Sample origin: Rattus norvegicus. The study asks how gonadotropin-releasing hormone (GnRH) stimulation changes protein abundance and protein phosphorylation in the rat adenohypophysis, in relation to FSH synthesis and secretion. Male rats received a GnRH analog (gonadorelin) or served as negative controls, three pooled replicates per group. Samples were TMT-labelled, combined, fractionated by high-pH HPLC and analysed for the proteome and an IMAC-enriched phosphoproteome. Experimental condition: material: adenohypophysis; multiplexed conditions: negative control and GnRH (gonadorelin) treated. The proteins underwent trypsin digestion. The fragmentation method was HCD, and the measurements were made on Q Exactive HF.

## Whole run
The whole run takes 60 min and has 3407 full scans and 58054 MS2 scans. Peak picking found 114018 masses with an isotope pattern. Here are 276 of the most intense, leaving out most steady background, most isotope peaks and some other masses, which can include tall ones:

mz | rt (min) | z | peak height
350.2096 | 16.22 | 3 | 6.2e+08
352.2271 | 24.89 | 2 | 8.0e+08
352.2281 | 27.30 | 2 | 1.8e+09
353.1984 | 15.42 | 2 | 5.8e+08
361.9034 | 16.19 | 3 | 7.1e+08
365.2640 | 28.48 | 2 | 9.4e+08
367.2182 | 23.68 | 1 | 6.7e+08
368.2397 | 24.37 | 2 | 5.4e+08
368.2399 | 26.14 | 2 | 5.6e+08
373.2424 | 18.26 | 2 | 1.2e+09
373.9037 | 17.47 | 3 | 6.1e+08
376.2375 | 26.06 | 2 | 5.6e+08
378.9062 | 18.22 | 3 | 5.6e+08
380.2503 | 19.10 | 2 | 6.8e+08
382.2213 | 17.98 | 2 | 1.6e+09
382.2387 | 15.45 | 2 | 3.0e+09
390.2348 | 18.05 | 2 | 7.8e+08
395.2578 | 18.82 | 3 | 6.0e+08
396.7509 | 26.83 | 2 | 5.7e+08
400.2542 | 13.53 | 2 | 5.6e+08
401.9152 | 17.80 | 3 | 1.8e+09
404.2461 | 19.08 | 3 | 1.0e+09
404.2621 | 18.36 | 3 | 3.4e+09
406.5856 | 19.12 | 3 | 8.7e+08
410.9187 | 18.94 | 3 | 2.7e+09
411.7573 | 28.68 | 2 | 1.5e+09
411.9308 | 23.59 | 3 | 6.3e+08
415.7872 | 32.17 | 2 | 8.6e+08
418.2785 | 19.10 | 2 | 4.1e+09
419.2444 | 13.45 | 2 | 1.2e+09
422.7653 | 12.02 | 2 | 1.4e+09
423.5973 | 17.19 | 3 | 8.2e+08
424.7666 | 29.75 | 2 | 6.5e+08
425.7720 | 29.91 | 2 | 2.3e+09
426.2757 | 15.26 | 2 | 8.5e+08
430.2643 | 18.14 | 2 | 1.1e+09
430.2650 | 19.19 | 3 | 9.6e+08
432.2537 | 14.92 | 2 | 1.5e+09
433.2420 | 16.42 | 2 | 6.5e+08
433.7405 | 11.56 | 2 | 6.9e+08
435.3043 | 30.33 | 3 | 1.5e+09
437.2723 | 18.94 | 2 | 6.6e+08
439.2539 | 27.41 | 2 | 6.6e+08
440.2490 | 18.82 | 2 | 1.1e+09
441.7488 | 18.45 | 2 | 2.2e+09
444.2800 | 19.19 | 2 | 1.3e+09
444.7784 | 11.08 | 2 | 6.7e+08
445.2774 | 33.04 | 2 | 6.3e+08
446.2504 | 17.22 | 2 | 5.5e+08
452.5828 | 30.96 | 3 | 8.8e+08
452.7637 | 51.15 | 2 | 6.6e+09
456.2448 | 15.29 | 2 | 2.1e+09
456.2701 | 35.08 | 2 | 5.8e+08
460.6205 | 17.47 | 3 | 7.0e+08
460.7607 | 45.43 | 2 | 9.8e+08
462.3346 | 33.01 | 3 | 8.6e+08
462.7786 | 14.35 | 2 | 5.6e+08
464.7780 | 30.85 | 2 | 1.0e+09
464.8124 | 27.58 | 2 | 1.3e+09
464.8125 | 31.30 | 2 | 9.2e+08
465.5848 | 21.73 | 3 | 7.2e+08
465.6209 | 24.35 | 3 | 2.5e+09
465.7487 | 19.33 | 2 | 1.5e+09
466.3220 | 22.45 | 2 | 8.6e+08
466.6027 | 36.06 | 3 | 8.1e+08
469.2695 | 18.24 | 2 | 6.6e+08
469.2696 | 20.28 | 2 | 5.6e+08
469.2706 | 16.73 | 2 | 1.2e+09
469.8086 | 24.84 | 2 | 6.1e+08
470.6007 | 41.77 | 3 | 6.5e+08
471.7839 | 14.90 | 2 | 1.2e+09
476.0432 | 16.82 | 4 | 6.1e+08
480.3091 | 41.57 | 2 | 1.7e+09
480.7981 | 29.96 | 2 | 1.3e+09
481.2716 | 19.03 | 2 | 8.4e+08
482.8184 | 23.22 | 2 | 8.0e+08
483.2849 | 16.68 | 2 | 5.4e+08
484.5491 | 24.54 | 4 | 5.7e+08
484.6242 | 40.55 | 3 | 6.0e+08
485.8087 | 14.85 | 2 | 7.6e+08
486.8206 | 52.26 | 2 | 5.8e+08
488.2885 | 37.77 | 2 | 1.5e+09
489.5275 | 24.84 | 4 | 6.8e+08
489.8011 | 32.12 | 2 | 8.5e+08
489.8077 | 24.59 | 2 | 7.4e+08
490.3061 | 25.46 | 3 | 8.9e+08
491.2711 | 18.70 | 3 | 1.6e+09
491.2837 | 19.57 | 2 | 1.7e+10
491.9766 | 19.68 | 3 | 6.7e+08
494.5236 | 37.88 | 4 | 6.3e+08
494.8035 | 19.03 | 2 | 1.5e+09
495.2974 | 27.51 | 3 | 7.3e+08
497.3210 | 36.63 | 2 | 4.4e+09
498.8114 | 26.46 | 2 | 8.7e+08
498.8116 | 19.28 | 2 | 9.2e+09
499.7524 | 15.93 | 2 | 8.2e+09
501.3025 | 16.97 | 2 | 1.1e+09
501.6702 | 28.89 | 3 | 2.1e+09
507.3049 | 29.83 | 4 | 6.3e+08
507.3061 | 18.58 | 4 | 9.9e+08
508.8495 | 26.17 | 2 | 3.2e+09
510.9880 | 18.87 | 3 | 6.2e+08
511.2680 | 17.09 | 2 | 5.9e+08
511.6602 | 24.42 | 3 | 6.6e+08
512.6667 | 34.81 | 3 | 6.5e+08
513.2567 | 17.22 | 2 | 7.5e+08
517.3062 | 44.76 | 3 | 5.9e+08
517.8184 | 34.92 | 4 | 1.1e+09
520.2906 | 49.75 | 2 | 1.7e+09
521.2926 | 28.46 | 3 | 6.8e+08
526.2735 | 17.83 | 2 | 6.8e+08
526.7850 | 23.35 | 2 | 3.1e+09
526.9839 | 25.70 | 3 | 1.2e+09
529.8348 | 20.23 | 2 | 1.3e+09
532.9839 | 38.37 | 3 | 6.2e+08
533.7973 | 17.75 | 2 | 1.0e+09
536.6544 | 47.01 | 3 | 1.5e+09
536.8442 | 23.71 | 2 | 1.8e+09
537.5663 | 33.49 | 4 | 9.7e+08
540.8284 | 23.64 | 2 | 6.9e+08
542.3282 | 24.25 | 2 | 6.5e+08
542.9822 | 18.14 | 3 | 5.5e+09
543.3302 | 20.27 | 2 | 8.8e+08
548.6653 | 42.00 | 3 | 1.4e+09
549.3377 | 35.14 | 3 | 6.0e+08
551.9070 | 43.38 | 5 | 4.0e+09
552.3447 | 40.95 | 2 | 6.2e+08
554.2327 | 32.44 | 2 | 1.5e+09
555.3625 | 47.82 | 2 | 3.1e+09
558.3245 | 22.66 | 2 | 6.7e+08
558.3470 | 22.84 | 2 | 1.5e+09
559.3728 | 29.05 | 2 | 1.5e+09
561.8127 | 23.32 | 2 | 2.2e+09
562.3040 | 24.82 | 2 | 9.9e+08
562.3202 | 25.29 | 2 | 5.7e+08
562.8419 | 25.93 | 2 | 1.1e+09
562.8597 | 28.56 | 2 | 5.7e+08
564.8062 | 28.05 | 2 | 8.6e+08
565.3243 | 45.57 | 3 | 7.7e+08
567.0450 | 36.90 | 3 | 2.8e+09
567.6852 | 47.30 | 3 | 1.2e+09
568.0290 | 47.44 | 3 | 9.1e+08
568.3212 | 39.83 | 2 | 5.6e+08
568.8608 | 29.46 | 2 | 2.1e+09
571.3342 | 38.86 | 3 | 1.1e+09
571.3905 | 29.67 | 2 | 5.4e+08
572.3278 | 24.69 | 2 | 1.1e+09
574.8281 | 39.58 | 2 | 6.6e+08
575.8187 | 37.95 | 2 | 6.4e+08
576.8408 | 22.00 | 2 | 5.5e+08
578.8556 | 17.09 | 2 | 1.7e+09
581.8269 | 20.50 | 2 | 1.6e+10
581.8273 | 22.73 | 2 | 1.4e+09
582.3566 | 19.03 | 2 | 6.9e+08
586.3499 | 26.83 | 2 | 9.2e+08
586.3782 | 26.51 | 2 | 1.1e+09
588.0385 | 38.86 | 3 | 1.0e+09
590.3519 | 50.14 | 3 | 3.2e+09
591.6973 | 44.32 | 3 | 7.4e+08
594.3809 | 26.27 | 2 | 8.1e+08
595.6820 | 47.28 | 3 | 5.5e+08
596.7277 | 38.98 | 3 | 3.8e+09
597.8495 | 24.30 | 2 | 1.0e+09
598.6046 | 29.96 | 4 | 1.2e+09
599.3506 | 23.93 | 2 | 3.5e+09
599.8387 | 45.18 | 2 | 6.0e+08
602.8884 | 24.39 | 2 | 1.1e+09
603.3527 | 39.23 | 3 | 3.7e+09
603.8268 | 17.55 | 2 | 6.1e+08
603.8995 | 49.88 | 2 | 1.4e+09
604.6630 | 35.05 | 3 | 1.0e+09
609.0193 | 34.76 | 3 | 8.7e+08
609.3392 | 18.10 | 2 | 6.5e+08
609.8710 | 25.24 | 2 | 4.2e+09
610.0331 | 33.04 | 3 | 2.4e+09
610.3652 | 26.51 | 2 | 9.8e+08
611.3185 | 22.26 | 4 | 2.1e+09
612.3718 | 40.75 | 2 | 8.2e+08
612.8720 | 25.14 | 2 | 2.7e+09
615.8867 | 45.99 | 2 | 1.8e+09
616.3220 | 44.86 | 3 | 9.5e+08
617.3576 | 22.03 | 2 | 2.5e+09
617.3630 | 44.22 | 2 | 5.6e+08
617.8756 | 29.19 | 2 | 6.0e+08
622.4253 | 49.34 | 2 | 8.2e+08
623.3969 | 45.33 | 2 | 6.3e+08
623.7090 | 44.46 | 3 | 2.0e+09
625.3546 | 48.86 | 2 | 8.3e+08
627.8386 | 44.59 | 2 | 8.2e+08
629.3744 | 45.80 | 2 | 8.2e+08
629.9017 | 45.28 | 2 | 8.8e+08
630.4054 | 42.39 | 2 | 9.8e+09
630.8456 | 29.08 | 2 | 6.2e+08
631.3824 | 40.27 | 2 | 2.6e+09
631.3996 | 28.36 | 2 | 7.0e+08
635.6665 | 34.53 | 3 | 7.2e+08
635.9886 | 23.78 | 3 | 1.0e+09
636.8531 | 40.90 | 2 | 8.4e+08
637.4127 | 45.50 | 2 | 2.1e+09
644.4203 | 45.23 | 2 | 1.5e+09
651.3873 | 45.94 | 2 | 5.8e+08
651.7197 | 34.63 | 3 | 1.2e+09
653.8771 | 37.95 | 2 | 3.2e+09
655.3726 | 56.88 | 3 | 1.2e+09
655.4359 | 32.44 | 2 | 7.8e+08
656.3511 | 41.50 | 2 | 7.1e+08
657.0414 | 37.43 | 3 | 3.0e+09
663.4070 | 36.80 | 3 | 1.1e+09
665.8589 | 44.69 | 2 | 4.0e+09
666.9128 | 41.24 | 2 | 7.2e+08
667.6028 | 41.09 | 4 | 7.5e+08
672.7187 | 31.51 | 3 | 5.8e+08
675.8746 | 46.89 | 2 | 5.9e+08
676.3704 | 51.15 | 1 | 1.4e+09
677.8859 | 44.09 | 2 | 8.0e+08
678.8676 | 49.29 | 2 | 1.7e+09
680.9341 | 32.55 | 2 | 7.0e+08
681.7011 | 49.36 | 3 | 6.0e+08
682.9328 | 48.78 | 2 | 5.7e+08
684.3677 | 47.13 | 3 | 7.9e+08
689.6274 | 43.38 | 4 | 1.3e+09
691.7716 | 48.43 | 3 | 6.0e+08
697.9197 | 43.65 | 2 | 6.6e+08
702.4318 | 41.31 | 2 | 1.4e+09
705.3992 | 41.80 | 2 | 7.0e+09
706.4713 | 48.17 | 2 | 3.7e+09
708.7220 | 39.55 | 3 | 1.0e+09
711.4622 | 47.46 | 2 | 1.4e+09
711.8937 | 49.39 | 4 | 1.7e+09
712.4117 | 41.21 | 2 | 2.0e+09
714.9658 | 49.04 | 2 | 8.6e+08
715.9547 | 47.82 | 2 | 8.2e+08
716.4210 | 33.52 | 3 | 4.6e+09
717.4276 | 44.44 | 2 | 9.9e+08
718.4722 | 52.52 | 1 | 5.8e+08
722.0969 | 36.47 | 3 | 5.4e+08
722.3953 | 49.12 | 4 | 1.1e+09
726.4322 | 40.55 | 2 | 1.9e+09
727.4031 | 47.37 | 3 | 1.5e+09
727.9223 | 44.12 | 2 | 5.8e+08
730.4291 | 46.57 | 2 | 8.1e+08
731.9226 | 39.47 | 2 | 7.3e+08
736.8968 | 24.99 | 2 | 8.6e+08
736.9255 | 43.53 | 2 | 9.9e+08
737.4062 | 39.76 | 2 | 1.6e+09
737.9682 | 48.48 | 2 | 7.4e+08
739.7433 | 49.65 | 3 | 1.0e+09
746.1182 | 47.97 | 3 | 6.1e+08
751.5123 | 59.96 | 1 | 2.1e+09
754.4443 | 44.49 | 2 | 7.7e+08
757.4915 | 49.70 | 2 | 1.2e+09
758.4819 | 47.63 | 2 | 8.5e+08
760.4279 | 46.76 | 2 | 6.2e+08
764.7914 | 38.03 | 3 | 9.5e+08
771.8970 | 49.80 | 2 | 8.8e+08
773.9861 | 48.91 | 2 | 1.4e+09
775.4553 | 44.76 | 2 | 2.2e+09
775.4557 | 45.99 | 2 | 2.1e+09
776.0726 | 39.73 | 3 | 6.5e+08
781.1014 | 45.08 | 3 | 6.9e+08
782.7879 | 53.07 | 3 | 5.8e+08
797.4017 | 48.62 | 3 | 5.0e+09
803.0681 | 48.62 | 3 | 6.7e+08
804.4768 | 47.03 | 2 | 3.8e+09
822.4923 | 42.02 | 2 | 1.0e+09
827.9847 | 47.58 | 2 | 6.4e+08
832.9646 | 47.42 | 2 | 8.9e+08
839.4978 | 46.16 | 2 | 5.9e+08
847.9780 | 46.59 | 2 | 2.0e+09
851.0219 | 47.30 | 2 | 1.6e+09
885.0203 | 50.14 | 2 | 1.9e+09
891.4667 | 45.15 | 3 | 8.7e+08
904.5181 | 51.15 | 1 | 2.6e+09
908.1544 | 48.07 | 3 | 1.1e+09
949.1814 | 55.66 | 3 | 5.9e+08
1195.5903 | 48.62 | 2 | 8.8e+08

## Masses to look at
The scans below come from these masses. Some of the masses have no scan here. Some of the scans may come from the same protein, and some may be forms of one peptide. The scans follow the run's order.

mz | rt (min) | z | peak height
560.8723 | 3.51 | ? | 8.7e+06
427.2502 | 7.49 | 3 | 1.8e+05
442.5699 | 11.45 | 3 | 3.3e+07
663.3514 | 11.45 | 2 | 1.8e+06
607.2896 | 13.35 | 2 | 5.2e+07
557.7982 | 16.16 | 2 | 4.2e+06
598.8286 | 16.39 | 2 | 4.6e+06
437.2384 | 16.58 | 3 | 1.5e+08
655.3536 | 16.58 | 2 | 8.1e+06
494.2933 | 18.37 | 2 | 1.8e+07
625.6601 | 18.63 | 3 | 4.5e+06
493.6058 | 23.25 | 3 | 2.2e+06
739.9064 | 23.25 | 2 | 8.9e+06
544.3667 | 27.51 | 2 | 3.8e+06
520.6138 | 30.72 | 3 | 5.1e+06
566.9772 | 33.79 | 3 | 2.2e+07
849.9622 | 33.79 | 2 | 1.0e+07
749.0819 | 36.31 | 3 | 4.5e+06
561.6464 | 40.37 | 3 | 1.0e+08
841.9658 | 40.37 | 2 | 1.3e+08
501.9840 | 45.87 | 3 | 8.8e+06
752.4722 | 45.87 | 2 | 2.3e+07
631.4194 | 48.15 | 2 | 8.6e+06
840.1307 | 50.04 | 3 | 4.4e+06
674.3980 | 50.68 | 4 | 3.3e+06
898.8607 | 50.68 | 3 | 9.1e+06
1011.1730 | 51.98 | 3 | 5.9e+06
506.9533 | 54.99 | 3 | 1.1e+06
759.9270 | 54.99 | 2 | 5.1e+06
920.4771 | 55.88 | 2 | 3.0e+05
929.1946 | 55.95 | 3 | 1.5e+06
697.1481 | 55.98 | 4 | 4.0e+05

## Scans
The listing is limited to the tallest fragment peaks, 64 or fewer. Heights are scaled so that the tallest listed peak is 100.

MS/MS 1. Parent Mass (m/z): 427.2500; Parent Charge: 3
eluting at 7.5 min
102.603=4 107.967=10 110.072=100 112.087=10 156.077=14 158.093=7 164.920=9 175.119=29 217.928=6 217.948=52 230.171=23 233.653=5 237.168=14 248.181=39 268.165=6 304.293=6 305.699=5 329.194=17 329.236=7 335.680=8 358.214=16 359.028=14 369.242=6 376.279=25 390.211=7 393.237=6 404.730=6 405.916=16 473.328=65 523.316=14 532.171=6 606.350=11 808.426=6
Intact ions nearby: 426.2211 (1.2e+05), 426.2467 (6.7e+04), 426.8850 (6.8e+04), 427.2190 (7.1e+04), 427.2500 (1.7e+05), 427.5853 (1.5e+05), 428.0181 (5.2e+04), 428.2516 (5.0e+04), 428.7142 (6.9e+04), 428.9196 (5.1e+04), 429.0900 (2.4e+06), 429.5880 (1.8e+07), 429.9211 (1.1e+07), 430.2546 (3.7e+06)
Peaks accounted for:
  110.07 immonium H
  230.17 intact tag
  233.65 b2++
  237.17 y2++
  305.70 y3++
  329.24 b1
  335.68 b4++
  376.28 y1
  405.92 precursor-CH4SO+++
  473.33 y2
  523.32 b3
Possible identities:
* (+229.16)-VHGM(+15.99)HPK(+229.16)	almost certain

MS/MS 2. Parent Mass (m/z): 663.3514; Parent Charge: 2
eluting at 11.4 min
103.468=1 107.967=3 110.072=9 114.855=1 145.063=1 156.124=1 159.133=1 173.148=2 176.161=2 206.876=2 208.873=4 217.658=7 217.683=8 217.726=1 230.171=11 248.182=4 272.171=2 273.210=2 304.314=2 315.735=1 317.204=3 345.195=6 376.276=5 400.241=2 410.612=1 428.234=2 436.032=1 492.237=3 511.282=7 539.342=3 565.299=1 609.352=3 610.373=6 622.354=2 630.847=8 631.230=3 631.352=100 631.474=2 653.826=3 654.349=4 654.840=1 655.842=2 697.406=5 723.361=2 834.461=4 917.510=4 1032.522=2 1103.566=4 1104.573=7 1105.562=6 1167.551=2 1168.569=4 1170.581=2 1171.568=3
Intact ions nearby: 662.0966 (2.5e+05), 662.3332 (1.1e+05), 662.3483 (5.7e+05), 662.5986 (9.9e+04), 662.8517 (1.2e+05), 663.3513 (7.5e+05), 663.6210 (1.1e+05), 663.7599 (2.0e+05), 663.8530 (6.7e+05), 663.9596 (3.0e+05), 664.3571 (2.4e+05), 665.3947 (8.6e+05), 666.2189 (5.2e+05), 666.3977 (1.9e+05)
Peaks accounted for:
  110.07 immonium H
  230.17 intact tag
  317.20 a1
  345.20 b1
  376.28 y1
  428.23 b2-CH4SO
  492.24 b2
  539.34 y2
  610.37 y3
  631.35 precursor-CH4SO++
  654.35 precursor-H2O++
  654.84 precursor-NH3++
  697.41 y4
  723.36 b5-CH4SO
  834.46 y5
Possible identities:
* (+229.16)-DM(+15.99)HSAYK(+229.16)	almost certain

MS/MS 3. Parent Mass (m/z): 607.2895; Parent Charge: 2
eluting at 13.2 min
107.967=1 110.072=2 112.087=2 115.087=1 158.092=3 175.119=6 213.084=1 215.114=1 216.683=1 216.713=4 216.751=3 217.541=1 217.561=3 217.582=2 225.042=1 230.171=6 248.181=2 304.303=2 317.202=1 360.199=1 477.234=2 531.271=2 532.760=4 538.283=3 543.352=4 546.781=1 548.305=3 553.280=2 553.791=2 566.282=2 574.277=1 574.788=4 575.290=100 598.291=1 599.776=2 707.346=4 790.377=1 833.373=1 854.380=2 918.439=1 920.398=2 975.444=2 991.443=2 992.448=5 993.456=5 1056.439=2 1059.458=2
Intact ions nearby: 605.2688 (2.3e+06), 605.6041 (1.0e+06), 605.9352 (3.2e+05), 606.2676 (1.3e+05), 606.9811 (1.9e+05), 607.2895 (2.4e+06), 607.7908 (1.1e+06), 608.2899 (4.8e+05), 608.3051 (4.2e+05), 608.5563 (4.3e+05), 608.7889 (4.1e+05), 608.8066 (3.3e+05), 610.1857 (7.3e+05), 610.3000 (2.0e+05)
Peaks accounted for:
  112.09 immonium R-NH3
  158.09 y1-NH3
  175.12 y1
  215.11 y2-NH3
  230.17 intact tag
  317.20 b1
  360.20 y3
  477.23 b2
  548.31 a3
  574.28 y5-CH4SO
  575.29 precursor-CH4SO++
  707.35 b4
  790.38 b5-CH4SO
  833.37 y7-CH4SO
  854.38 b5
  918.44 b6-CH4SO
Possible identities:
* (+229.16)-SC(+57.02)VMM(+15.99)QGR	highly likely

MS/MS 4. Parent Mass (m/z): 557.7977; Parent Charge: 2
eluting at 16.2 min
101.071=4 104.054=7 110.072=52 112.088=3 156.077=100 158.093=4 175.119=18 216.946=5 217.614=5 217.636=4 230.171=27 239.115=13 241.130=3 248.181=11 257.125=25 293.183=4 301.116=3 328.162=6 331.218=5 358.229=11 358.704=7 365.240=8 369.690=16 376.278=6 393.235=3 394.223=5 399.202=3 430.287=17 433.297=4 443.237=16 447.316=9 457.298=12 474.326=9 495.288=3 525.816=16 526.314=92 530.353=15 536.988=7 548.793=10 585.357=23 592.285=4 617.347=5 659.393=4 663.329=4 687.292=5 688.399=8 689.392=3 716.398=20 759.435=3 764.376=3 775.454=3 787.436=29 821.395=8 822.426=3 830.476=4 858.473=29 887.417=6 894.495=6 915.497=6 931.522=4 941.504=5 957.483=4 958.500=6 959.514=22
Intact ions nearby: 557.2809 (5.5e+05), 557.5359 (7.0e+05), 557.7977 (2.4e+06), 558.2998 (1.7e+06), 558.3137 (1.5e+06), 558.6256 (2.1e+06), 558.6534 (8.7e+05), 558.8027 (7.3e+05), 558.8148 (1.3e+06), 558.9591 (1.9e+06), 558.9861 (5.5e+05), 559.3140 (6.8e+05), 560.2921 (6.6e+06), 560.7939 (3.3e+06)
Peaks accounted for:
  101.07 immonium Q
  104.05 immonium M
  110.07 immonium H
  156.08 y1
  230.17 intact tag
  239.12 y2-H2O
  257.13 y2
  328.16 y3
  358.23 b1
  399.20 y4
  457.30 b2
  548.79 precursor-H2O++
  585.36 b3
  688.40 a4
  716.40 b4
  759.44 a5
  787.44 b5
  830.48 a6
  858.47 b6
  931.52 a7
  941.50 b7-H2O
  959.51 b7
Possible identities:
* (+229.16)-QVQMAATH	almost certain

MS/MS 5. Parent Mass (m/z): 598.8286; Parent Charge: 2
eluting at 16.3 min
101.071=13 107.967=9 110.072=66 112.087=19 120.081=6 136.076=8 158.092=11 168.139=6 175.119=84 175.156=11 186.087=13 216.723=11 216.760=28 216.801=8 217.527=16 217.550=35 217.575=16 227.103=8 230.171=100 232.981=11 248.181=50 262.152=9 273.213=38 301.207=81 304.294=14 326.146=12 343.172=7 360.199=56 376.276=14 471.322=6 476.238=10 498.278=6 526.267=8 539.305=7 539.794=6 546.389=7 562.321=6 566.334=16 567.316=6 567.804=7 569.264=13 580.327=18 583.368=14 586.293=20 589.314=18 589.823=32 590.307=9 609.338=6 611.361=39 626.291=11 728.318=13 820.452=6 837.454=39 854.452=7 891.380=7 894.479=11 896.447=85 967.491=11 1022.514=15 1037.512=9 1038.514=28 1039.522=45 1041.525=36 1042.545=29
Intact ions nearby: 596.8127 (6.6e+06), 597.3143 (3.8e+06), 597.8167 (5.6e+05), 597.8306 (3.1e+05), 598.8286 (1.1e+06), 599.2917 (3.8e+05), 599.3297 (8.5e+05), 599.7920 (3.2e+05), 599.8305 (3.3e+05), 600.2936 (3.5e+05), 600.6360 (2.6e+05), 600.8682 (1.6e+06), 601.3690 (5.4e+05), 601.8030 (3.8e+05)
Peaks accounted for: -
Possible identities: not identified

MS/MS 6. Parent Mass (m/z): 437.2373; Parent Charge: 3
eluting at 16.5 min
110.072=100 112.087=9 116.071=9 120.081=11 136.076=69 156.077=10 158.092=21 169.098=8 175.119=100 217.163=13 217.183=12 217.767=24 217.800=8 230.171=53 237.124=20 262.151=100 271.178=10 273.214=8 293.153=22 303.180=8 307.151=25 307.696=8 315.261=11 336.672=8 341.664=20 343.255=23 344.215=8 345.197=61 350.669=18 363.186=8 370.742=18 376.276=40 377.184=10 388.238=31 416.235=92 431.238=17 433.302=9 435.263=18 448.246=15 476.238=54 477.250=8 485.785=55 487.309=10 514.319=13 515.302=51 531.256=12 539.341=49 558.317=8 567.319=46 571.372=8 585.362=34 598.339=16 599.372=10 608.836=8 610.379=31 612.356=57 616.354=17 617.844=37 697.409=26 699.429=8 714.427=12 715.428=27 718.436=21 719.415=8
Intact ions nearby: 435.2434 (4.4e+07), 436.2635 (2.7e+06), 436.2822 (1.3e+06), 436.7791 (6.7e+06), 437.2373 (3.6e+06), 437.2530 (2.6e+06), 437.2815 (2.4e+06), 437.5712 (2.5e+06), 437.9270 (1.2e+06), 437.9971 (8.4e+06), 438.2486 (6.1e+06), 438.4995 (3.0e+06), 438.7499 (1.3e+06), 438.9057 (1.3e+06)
Against scan 2, the neutral mass is about 16.00 Da lighter. The peaks in common include that scan's b1, y1, y2, y3 and y4. Moved by the same mass: scan 2's b2 to 476.24.
Peaks accounted for:
  110.07 immonium H
  136.08 immonium Y
  230.17 intact tag
  307.15 b3++
  341.66 b4-H2O++
  345.20 b1
  350.67 b4++
  376.28 y1
  377.18 b5-H2O++
  431.24 precursor-H2O+++
  448.25 a2
  476.24 b2
  539.34 y2
  610.38 y3
  697.41 y4
Possible identities:
* (+229.16)-DMHSAYK(+229.16)	almost certain

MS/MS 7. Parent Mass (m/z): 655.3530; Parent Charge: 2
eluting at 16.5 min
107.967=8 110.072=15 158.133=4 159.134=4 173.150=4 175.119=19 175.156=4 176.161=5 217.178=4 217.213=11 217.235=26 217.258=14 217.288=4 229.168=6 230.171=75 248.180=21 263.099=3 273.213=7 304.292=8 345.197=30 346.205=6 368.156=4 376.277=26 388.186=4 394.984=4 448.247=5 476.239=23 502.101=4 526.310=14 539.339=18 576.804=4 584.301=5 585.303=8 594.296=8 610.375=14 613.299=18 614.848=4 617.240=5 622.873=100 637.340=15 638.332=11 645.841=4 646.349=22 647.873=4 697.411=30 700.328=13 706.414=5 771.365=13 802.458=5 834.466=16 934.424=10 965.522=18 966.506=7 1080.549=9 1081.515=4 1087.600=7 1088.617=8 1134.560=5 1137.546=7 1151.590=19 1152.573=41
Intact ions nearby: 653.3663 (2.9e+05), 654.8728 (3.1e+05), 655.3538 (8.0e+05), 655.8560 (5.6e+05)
The same neutral mass as scan 6, in a different charge state and at about the same time. Shared peaks include scan 6's b1, b2, y1, y2, y3 and y4.
Peaks accounted for:
  110.07 immonium H
  230.17 intact tag
  345.20 b1
  376.28 y1
  448.25 a2
  476.24 b2
  539.34 y2
  585.30 a3
  610.38 y3
  613.30 b3
  646.35 precursor-H2O++
  697.41 y4
  700.33 b4
  771.37 b5
  834.47 y5
  934.42 b6
Possible identities:
* (+229.16)-DMHSAYK(+229.16)	almost certain

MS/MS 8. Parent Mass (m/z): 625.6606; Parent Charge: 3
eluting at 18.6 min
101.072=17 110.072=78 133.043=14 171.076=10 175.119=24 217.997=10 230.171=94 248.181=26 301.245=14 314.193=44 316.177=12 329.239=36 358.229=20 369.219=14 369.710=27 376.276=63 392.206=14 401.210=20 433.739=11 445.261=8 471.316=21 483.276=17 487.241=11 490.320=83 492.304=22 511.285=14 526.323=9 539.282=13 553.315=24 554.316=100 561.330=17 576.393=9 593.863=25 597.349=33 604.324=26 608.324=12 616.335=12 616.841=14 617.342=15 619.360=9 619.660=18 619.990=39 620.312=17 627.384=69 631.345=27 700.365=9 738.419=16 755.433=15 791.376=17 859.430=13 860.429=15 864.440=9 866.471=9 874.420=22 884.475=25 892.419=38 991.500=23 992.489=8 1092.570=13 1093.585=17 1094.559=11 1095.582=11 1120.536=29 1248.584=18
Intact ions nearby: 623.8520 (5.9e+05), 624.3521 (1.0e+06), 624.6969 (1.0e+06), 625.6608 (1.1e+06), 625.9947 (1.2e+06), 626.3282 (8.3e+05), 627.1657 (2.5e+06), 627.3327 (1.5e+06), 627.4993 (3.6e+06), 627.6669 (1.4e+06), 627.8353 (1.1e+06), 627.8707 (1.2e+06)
Peaks accounted for:
  101.07 immonium Q
  110.07 immonium H
  133.04 immonium C(cam)
  230.17 intact tag
  314.19 y3++
  358.23 b1
  369.71 y4-NH3++
  376.28 y1
  433.74 y5-H2O++
  471.32 b2
  483.28 y6-H2O++
  490.32 y2
  619.66 precursor-H2O+++
  619.99 precursor-NH3+++
  627.38 y3
  631.35 b3
  738.42 y4-NH3
  755.43 y4
  791.38 b4
  866.47 y5-H2O
  874.42 b5-H2O
  884.48 y5
  892.42 b5
  991.50 b6
  1120.54 b7
  1248.58 b8
Possible identities:
* (+229.16)-QLC(+57.02)C(+57.02)TVEQHNK(+229.16)	almost certain

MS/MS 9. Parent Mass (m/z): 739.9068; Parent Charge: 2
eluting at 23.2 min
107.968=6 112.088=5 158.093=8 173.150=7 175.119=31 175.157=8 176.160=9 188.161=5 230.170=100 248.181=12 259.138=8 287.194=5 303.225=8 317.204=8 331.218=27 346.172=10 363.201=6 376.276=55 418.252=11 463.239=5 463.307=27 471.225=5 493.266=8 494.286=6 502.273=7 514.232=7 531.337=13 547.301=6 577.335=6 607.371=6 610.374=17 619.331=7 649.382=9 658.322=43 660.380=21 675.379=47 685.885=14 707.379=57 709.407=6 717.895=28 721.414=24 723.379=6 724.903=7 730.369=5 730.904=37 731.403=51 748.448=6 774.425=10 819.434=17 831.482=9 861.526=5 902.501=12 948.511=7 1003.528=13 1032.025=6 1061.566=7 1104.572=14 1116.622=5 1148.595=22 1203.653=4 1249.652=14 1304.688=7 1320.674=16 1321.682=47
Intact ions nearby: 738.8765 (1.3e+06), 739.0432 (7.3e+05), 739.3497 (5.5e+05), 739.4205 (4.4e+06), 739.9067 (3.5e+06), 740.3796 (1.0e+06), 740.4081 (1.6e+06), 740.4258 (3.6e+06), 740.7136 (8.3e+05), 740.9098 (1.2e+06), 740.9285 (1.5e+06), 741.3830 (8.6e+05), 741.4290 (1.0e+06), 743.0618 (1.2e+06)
Peaks accounted for:
  112.09 immonium R-NH3
  158.09 y1-NH3
  175.12 y1
  230.17 intact tag
  259.14 y2-NH3
  303.23 a1
  331.22 b1
  346.17 y3-NH3
  363.20 y3
  418.25 b2
  531.34 b3
  577.34 y5
  660.38 b4
  730.90 precursor-H2O++
  731.40 precursor-NH3++
  774.43 b5
  819.43 y7
  902.50 b6
  1003.53 b7
  1061.57 y9
  1116.62 b8
  1148.60 y10
  1203.65 b9
  1304.69 b10
Possible identities:
* (+229.16)-TSLENQTLSTR	almost certain

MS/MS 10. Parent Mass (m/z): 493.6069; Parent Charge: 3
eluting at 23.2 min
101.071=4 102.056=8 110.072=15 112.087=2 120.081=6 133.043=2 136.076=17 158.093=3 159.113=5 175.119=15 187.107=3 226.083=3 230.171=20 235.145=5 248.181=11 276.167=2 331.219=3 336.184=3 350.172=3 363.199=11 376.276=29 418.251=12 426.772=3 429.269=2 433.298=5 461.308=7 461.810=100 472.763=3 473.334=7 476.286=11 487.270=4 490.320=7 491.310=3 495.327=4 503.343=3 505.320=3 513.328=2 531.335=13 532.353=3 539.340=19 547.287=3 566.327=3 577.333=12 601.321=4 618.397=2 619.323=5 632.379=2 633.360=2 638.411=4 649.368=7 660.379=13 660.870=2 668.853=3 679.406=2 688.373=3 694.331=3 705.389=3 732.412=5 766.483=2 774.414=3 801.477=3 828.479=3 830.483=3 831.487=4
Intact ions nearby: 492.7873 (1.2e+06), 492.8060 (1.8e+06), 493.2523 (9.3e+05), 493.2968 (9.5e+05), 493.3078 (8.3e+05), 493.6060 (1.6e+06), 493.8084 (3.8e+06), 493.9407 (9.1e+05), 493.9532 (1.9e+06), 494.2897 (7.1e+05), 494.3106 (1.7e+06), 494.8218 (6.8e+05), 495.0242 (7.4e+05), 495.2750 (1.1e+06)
The same neutral mass as scan 9, in a different charge state and at about the same time. Recurring here: that scan's b1, b2, b3, b4, b5, y1, y3 and y5.
Peaks accounted for:
  101.07 immonium Q
  102.06 immonium E
  112.09 immonium R-NH3
  158.09 y1-NH3
  175.12 y1
  230.17 intact tag
  276.17 y2
  331.22 b1
  363.20 y3
  418.25 b2
  476.29 y4
  503.34 a3
  513.33 b3-H2O
  531.34 b3
  577.33 y5
  632.38 a4
  660.38 b4
  705.39 y6
  774.41 b5
Possible identities:
* (+229.16)-TSLENQTLSTR	almost certain

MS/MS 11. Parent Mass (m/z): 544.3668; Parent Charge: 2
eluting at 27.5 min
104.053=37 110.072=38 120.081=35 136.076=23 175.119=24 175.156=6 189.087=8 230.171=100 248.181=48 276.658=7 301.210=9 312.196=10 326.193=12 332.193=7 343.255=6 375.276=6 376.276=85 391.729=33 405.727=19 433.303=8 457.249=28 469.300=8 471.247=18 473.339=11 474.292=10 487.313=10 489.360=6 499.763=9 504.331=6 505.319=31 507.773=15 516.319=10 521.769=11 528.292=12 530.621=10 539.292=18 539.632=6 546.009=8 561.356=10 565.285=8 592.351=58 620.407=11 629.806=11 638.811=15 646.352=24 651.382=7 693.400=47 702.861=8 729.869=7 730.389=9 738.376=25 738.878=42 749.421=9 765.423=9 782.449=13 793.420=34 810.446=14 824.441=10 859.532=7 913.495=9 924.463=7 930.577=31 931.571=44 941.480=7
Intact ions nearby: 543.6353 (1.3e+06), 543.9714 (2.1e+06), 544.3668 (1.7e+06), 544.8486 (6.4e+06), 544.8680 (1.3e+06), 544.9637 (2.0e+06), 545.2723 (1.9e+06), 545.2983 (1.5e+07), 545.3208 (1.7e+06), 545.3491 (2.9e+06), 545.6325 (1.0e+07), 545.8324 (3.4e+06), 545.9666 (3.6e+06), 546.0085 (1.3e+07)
Peaks accounted for:
  230.17 intact tag
  301.21 b1
  376.28 y1
  489.36 y2
Possible identities:
* (+229.16)-AAAGVLK(+229.16)	highly likely

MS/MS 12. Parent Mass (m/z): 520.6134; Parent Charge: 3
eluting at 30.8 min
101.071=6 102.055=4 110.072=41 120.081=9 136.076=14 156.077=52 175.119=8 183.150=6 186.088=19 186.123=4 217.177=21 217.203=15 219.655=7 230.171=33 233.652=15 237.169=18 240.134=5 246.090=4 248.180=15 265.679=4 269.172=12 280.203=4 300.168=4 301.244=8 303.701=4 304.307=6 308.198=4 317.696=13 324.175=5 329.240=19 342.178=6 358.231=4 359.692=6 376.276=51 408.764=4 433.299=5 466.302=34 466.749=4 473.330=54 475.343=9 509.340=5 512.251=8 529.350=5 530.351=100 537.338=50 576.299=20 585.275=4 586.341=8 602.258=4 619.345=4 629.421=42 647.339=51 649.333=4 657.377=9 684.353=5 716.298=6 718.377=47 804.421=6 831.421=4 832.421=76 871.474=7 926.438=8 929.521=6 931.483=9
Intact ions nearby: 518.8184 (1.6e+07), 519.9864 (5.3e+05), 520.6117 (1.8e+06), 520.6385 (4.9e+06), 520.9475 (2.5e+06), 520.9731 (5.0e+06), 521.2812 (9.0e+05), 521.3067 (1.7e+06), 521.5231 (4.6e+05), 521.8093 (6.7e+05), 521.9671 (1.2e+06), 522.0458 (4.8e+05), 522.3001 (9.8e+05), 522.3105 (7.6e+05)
Peaks accounted for:
  102.06 immonium E
  110.07 immonium H
  156.08 y1
  230.17 intact tag
  233.65 b2++
  269.17 b3++
  301.24 a1
  308.20 int PPI
  317.70 b4++
  329.24 b1
  342.18 y3
  466.30 b2
  509.34 a3
  512.25 y9++
  537.34 b3
  585.28 int PINME
  602.26 y5
  716.30 y6
  926.44 y8
Possible identities:
* (+229.16)-VHAPPINMESVH	almost certain

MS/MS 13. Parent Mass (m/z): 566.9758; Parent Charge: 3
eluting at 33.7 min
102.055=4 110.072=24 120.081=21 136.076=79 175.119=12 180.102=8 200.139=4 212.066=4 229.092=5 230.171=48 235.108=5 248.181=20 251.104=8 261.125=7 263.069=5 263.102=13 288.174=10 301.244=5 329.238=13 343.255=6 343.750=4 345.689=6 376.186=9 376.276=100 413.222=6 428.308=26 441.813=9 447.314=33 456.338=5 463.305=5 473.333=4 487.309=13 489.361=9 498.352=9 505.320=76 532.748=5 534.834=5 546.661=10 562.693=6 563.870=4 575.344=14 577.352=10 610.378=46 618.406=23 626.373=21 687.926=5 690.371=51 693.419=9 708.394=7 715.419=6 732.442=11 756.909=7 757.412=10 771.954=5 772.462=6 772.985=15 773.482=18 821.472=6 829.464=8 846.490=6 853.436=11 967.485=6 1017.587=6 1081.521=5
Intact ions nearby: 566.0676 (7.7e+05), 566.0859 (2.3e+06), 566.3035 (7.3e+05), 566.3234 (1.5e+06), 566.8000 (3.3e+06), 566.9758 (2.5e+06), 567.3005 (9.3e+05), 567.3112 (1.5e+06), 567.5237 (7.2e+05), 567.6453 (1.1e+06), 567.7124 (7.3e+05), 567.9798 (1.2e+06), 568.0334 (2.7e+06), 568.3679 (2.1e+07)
Peaks accounted for:
  102.06 immonium E
  136.08 immonium Y
  229.09 int NN
  230.17 intact tag
  263.07 int M(+15.99)D
  301.24 a1
  329.24 b1
  376.28 y1
  428.31 b2
  487.31 y2-H2O
  505.32 y2
  575.34 b3
  618.41 y3
  626.37 b4-CH4SO
  690.37 b4
  715.42 y4-NH3
  732.44 y4
  829.46 y5-NH3
  846.49 y5
  853.44 b5
  967.49 b6
  1081.52 b7
Possible identities:
* (+229.16)-VVM(+15.99)DYNNLEK(+229.16)	almost certain

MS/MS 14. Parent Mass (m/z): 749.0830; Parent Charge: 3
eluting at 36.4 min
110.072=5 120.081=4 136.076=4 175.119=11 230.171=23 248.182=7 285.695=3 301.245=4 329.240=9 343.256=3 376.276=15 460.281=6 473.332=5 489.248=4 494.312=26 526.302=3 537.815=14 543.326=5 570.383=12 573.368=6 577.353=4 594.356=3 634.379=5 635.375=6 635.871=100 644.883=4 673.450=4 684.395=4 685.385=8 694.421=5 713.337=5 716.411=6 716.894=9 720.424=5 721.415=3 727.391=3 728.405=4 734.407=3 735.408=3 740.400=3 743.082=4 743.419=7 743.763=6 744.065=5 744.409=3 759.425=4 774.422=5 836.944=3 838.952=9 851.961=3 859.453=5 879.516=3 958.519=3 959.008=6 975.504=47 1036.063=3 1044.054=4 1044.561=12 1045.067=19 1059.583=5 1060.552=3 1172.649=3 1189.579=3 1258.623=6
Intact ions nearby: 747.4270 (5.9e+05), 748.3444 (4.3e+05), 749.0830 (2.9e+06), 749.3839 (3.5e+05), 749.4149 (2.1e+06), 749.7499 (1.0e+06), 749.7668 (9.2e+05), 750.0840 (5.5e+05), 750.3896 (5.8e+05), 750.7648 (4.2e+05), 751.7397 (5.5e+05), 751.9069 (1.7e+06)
Peaks accounted for:
  175.12 y1
  230.17 intact tag
  301.25 a1
  329.24 b1
  460.28 b2
  494.31 y7++
  526.30 y5-NH3
  543.33 y5
  573.37 b3
  635.87 y10++
  743.08 precursor-H2O+++
  743.42 precursor-H2O+++ isotope
  759.43 b5
  836.94 y14++
  851.96 b12++
  959.01 y16++
  975.50 b7
  1036.06 b16++
  1258.62 b10
Possible identities:
* (+229.16)-VMLGETN(+0.98)PADSK(+229.16)PGTIR	almost certain

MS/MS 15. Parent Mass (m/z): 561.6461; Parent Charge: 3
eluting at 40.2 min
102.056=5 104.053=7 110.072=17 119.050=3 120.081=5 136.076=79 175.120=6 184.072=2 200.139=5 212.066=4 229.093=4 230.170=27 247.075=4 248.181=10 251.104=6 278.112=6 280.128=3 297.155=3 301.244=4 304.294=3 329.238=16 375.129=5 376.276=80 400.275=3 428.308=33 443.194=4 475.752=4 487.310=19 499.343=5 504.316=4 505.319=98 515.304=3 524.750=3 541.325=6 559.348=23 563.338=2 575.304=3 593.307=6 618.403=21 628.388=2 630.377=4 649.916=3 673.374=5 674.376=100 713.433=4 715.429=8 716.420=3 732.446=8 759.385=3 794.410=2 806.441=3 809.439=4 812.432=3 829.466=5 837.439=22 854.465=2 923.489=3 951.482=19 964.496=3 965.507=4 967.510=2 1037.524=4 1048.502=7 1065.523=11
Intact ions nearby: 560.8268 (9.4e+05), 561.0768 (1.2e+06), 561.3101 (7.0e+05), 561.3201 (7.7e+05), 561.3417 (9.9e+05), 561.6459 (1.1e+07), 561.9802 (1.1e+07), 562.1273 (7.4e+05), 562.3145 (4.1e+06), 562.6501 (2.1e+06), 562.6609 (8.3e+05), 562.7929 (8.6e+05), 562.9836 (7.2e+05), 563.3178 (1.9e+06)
Relative to scan 13, the neutral mass is about 15.99 Da lighter. Recurring here: that scan's b1, b2, y1, y2, y3 and y4. Moved by the same mass: scan 13's b3 to 559.35, b4 to 674.38, b5 to 837.44, b6 to 951.48, b7 to 1065.52.
Peaks accounted for:
  102.06 immonium E
  104.05 immonium M
  136.08 immonium Y
  229.09 int NN
  230.17 intact tag
  247.08 int MD
  278.11 int YN
  301.24 a1
  329.24 b1
  376.28 y1
  428.31 b2
  487.31 y2-H2O
  505.32 y2
  559.35 b3
  618.40 y3
  674.38 b4
  732.45 y4
  809.44 a5
  829.47 y5-NH3
  837.44 b5
  923.49 a6
  951.48 b6
  1037.52 a7
  1048.50 b7-NH3
  1065.52 b7
Possible identities:
* (+229.16)-VVMDYNNLEK(+229.16)	almost certain

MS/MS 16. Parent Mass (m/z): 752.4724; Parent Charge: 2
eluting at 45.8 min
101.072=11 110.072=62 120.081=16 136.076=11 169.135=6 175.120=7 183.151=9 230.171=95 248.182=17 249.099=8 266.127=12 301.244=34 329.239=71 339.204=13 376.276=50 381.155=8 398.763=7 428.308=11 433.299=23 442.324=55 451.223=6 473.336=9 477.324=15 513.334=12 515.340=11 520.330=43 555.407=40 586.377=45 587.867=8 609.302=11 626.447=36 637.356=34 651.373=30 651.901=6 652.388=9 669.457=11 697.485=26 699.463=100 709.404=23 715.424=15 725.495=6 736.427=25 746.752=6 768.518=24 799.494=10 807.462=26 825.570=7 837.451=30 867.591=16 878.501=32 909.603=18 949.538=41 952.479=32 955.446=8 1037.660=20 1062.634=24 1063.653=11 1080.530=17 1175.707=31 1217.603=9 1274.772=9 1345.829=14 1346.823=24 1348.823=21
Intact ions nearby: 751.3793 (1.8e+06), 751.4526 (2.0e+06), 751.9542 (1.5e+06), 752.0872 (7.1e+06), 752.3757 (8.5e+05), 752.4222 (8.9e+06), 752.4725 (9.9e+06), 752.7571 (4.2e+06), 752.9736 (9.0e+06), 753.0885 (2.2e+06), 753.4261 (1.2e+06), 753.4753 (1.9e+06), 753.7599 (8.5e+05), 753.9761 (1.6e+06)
Peaks accounted for:
  230.17 intact tag
  301.24 a1
  329.24 b1
  376.28 y1
  442.32 b2
  477.32 y2
  555.41 b3
  626.45 b4
  637.36 y3
  697.49 b5
  736.43 y4
  768.52 b6
  807.46 y5
  867.59 b7
  878.50 y6
  949.54 y7
  1175.71 y9
Possible identities:
* (+229.16)-VLLAAAVC(+57.02)TK(+229.16)	almost certain

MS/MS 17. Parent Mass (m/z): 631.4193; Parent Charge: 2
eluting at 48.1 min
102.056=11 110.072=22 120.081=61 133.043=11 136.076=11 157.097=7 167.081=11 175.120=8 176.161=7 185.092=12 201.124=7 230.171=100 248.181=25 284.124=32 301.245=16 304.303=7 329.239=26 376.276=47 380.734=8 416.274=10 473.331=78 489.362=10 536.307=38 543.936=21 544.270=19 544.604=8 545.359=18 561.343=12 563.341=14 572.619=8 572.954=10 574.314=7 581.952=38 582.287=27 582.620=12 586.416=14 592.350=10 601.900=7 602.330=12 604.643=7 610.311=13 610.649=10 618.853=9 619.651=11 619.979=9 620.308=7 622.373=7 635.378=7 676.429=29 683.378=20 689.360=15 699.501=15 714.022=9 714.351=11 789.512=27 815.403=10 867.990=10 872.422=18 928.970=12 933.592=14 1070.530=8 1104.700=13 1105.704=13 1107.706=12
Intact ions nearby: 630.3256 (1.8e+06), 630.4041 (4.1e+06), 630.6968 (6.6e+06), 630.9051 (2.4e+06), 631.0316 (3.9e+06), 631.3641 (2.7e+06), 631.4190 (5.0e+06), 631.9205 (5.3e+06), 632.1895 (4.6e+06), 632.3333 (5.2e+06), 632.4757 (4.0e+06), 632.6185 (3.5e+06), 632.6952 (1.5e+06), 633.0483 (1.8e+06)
Peaks accounted for:
  120.08 immonium F
  230.17 intact tag
  301.25 a1
  329.24 b1
  376.28 y1
  416.27 b2
  473.33 y2
  563.34 b3
  586.42 y3
  676.43 b4
  699.50 y4
  789.51 b5
  933.59 y6
Possible identities:
* (+229.16)-VSFLLPK(+229.16)	almost certain

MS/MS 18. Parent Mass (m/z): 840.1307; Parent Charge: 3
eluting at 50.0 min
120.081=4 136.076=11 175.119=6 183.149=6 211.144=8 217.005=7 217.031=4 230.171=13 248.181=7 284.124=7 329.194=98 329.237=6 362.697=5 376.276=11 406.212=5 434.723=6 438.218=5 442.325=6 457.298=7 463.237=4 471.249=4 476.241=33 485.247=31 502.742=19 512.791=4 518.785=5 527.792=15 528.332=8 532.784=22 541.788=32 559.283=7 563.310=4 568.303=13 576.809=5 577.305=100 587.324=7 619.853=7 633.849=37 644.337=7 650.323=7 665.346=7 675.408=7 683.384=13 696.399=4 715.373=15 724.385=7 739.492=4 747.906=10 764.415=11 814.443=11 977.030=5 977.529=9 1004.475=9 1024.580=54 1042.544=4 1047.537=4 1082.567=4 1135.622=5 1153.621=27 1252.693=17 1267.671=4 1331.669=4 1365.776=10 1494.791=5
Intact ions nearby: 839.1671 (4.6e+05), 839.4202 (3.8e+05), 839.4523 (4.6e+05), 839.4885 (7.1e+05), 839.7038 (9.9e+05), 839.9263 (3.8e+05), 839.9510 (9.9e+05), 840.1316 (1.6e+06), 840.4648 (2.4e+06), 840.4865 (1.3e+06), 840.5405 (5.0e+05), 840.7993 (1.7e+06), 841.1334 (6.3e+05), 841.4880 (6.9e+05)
Peaks accounted for:
  175.12 y1
  183.15 int PL-CO
  211.14 int PL
  230.17 intact tag
  329.19 y3
  362.70 b4++
  406.21 b5++
  434.72 b6++
  476.24 b7-H2O++
  485.25 b7++
  512.79 y10++
  532.78 b8-H2O++
  541.79 b8++
  568.30 b9-H2O++
  577.31 b9++
  587.32 b3
  633.85 b10++
  644.34 y6
  683.38 b11++
  715.37 y7
  724.39 b4
  747.91 b12++
  814.44 y8
  1024.58 y10
  1082.57 b8
  1135.62 y11-H2O
  1252.69 y12
  1494.79 b12
Possible identities:
* (+229.16)-EVEHSGTLALVEPLVASLDPGR	almost certain

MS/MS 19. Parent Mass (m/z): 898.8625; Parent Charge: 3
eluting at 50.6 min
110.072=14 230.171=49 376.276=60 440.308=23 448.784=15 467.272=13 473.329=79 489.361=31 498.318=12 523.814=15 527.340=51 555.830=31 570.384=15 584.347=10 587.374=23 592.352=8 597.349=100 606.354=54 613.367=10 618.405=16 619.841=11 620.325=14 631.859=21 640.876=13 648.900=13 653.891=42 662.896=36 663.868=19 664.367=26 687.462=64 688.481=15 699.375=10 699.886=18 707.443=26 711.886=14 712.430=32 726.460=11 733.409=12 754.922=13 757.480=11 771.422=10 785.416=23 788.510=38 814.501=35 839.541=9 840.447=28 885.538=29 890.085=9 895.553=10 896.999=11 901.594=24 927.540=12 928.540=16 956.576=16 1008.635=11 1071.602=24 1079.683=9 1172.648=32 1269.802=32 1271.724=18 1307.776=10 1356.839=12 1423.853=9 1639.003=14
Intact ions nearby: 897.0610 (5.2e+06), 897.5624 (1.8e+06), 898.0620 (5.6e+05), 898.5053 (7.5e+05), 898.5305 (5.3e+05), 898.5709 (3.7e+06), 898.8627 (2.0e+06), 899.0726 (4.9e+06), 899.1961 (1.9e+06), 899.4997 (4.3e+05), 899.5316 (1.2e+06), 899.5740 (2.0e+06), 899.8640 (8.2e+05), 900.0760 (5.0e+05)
Peaks accounted for:
  110.07 immonium H
  230.17 intact tag
  376.28 y1
  448.78 b6++
  473.33 y2
  498.32 b7++
  555.83 b8++
  587.37 y3
  597.35 b9-H2O++
  606.35 b9++
  613.37 b3
  653.89 b10-H2O++
  662.90 b10++
  712.43 b11++
  757.48 y5
  814.50 y6
  839.54 b5
  885.54 y7
  956.58 y8
  1071.60 y9
  1172.65 y10
  1271.72 y11
  1423.85 b11
Possible identities:
* (+229.16)-VFHLLGVDTLVVTN(+0.98)AAGGLNPK(+229.16)	almost certain

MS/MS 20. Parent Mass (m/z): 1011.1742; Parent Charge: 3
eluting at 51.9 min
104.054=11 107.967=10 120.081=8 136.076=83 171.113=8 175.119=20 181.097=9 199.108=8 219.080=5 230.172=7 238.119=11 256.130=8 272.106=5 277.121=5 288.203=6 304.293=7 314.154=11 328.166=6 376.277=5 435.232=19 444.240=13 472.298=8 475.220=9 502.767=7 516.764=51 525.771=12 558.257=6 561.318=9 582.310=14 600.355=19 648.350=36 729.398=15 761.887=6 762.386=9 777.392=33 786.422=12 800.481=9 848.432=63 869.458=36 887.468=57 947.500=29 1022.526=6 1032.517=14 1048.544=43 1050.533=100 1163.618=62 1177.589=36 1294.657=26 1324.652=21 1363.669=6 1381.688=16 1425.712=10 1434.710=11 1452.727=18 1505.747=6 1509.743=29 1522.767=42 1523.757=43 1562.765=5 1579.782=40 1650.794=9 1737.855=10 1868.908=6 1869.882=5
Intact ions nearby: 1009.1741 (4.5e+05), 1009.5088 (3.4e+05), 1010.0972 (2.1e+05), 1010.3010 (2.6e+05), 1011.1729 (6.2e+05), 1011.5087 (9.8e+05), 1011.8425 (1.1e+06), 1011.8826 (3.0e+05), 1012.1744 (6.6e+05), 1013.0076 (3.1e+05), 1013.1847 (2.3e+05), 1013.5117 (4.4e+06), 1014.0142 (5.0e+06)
Peaks accounted for:
  104.05 immonium M
  120.08 immonium F
  136.08 immonium Y
  171.11 int VA
  175.12 y1
  181.10 int PT-H2O
  199.11 int PT
  219.08 int MS
  230.17 intact tag
  238.12 int GPT-H2O
  256.13 int GPT
  277.12 int FE
  288.20 y2
  472.30 b2
  475.22 int PTFE
  561.32 y4
  600.36 b3
  648.35 y5
  729.40 b4
  761.89 y13++
  762.39 y13++ isotope
  777.39 y6
  786.42 b5
  848.43 y7
  869.46 b6-H2O
  887.47 b6
  947.50 y8
  1032.52 b7-H2O
  1048.54 y9
  1050.53 b7
  1163.62 b8
  1177.59 y10
  1294.66 b9
  1324.65 y11
  1363.67 b10-H2O
  1381.69 b10
  1425.71 y12
  1434.71 b11-H2O
  1452.73 b11
  1509.74 b12
  1522.77 y13
  1562.77 y14-NH3
  1579.78 y14
  1737.86 y16
Possible identities:
* (+229.16)-ELQEGTYIMSAGPTFETVAESC(+57.02)LLR	almost certain

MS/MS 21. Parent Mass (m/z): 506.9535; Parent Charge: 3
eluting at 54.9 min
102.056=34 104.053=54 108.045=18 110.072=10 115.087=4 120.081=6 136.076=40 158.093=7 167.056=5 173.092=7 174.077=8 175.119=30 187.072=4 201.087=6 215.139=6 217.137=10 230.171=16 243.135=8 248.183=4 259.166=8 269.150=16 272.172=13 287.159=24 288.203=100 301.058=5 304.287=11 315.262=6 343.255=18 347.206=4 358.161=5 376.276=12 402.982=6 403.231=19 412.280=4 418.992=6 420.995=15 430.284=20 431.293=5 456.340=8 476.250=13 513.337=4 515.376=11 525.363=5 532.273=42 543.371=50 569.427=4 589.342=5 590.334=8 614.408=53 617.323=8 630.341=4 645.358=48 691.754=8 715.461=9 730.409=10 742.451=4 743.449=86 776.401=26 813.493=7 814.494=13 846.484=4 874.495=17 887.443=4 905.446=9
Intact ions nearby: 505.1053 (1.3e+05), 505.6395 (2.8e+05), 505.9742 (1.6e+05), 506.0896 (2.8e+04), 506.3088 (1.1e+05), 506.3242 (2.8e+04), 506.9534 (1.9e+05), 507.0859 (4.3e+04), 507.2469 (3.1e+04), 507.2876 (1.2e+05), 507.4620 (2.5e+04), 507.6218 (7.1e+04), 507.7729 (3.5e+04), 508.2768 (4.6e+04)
Peaks accounted for:
  102.06 immonium E
  104.05 immonium M
  158.09 y1-NH3
  173.09 int AE-CO
  175.12 y1
  201.09 int AE
  215.14 int LE-CO
  230.17 intact tag
  243.14 int LE
  288.20 y2
  315.26 a1
  343.26 b1
  358.16 int LED
  403.23 y3
  412.28 b2-H2O
  430.28 b2
  515.38 a3
  525.36 b3-H2O
  532.27 y4
  543.37 b3
  614.41 b4
  645.36 y5
  715.46 a5
  743.45 b5
  776.40 y6
  874.50 b6
  905.45 y7
Possible identities:
* (+229.16)-ISLAEMLEDLR	almost certain

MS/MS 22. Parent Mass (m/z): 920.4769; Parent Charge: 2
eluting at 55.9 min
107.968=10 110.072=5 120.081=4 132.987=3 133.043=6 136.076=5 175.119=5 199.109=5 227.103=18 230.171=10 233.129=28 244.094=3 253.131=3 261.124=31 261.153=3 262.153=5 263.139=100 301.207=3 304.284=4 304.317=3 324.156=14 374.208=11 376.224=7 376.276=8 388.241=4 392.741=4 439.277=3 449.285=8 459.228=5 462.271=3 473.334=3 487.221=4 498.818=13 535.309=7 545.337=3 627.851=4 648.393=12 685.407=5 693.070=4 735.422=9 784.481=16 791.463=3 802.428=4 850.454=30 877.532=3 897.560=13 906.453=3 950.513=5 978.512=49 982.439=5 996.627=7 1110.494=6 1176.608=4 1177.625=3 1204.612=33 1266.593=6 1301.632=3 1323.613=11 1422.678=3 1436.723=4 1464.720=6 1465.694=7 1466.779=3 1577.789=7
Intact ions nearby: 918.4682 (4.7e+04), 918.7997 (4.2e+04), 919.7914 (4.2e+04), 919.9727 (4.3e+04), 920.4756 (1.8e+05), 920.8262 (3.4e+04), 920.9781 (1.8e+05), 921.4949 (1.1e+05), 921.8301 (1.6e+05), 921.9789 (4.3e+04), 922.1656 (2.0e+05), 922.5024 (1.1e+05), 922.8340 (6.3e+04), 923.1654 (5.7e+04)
Peaks accounted for:
  120.08 immonium F
  136.08 immonium Y
  199.11 int PE-CO
  227.10 int PE
  230.17 intact tag
  233.13 int PY-CO
  244.09 int DQ
  261.12 int PY
  263.14 y2
  301.21 b1
  324.16 int PEP
  374.21 int PYL
  376.22 y3
  388.24 b2
  487.22 int PEPY
  535.31 b3
  648.39 b4
  735.42 b5
  850.45 b6
  950.51 a7
  978.51 b7
  1176.61 a9
  1204.61 b9
  1436.72 a11
  1464.72 b11
  1577.79 b12
Possible identities:
* (+229.16)-ASFLSDQPEPYLPF	almost certain

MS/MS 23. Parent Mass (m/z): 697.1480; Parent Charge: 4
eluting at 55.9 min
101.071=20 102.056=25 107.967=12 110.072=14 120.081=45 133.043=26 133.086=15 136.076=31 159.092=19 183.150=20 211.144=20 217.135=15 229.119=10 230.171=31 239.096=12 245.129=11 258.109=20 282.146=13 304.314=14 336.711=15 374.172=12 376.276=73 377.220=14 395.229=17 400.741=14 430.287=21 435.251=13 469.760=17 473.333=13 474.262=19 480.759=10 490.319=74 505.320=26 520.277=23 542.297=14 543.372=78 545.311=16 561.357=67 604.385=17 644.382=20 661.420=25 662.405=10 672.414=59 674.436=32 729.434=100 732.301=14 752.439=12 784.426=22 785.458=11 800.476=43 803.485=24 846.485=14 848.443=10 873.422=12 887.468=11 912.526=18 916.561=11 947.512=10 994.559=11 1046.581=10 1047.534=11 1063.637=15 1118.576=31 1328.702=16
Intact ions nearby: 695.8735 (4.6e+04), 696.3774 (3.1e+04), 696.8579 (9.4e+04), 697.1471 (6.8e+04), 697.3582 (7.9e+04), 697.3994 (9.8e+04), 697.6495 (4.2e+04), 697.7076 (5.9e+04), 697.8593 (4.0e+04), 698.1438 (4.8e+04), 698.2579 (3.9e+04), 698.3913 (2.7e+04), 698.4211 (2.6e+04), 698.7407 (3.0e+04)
Peaks accounted for:
  101.07 immonium Q
  102.06 immonium E
  120.08 immonium F
  133.04 immonium C(cam)
  183.15 int PL-CO
  211.14 int PL
  230.17 intact tag
  258.11 int EQ
  282.15 int PPS
  376.28 y1
  395.23 int LPPS
  430.29 b2
  490.32 y2
  542.30 int PPSIF
  543.37 b3
  561.36 y3
  672.41 b4
  674.44 y4
  729.43 y11++
  800.48 b5
  803.49 y5
  916.56 y6
  1047.53 b7
  1063.64 y7
  1118.58 b8
  1328.70 b10
Possible identities:
* (+229.16)-SLIEQC(+57.02)SAPLPPSIFLELANK(+229.16)	almost certain

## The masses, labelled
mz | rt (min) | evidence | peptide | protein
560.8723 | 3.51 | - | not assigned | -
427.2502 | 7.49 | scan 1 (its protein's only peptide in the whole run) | (+229.16)-VHGM(+15.99)HPK(+229.16) | Zmynd11 (rests on one peptide)
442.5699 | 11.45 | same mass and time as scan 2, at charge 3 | (+229.16)-DM(+15.99)HSAYK(+229.16) | Snrnp70
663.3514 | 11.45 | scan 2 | (+229.16)-DM(+15.99)HSAYK(+229.16) | Snrnp70
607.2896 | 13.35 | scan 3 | (+229.16)-SC(+57.02)VMM(+15.99)QGR | Pnp
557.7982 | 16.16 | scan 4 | (+229.16)-QVQMAATH | Gtf2b
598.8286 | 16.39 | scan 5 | not assigned | -
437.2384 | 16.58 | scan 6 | (+229.16)-DMHSAYK(+229.16) | Snrnp70
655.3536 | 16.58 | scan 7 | (+229.16)-DMHSAYK(+229.16) | Snrnp70
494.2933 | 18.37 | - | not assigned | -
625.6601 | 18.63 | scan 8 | (+229.16)-QLC(+57.02)C(+57.02)TVEQHNK(+229.16) | Gcc2
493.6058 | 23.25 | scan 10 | (+229.16)-TSLENQTLSTR | Gcc2
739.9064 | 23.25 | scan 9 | (+229.16)-TSLENQTLSTR | Gcc2
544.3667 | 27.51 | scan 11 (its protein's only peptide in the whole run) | (+229.16)-AAAGVLK(+229.16) | Bod1l1 (rests on one peptide)
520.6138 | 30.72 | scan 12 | (+229.16)-VHAPPINMESVH | Arcn1
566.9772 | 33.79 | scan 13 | (+229.16)-VVM(+15.99)DYNNLEK(+229.16) | Pnp
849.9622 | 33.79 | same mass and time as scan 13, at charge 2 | (+229.16)-VVM(+15.99)DYNNLEK(+229.16) | Pnp
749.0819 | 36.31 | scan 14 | (+229.16)-VMLGETN(+0.98)PADSK(+229.16)PGTIR | Nme2 (or a close relative)
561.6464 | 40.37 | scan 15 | (+229.16)-VVMDYNNLEK(+229.16) | Pnp
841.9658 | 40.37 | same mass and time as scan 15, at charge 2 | (+229.16)-VVMDYNNLEK(+229.16) | Pnp
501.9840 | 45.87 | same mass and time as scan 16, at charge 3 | (+229.16)-VLLAAAVC(+57.02)TK(+229.16) | Arcn1
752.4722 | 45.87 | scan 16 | (+229.16)-VLLAAAVC(+57.02)TK(+229.16) | Arcn1
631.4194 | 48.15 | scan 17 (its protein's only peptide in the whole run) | (+229.16)-VSFLLPK(+229.16) | Lrwd1 (rests on one peptide)
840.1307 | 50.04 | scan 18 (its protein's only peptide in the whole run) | (+229.16)-EVEHSGTLALVEPLVASLDPGR | Sarm1 (rests on one peptide)
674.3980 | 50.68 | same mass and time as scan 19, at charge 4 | (+229.16)-VFHLLGVDTLVVTN(+0.98)AAGGLNPK(+229.16) | Pnp
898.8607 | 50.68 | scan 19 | (+229.16)-VFHLLGVDTLVVTN(+0.98)AAGGLNPK(+229.16) | Pnp
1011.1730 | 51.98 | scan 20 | (+229.16)-ELQEGTYIMSAGPTFETVAESC(+57.02)LLR | Pnp
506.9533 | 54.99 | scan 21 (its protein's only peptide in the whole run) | (+229.16)-ISLAEMLEDLR | Nmd3 (rests on one peptide)
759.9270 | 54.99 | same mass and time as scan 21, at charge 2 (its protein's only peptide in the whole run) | (+229.16)-ISLAEMLEDLR | Nmd3 (rests on one peptide)
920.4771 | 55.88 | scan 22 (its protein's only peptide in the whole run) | (+229.16)-ASFLSDQPEPYLPF | Dennd5b (rests on one peptide)
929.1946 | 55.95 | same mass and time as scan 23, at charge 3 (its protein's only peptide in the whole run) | (+229.16)-SLIEQC(+57.02)SAPLPPSIFLELANK(+229.16) | Fdps (rests on one peptide)
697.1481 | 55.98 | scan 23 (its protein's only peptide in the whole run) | (+229.16)-SLIEQC(+57.02)SAPLPPSIFLELANK(+229.16) | Fdps (rests on one peptide)

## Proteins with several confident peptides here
- Scans 3, 13, 15, 19 and 20: 4 peptides of Purine nucleoside phosphorylase (Pnp, P85973). These scans cover residues 77-84, 102-123, 186-210 and 245-254 of its 289 residues.
- Scans 8, 9 and 10: 2 peptides of GRIP and coiled-coil domain-containing protein 2 (Gcc2, D3ZZL9). These scans cover residues 409-419 and 861-871 of its 1679 residues.
- Scans 12 and 16: 2 peptides of Coatomer subunit delta (Arcn1, Q66H80). These scans cover residues 2-11 and 264-275 of its 511 residues.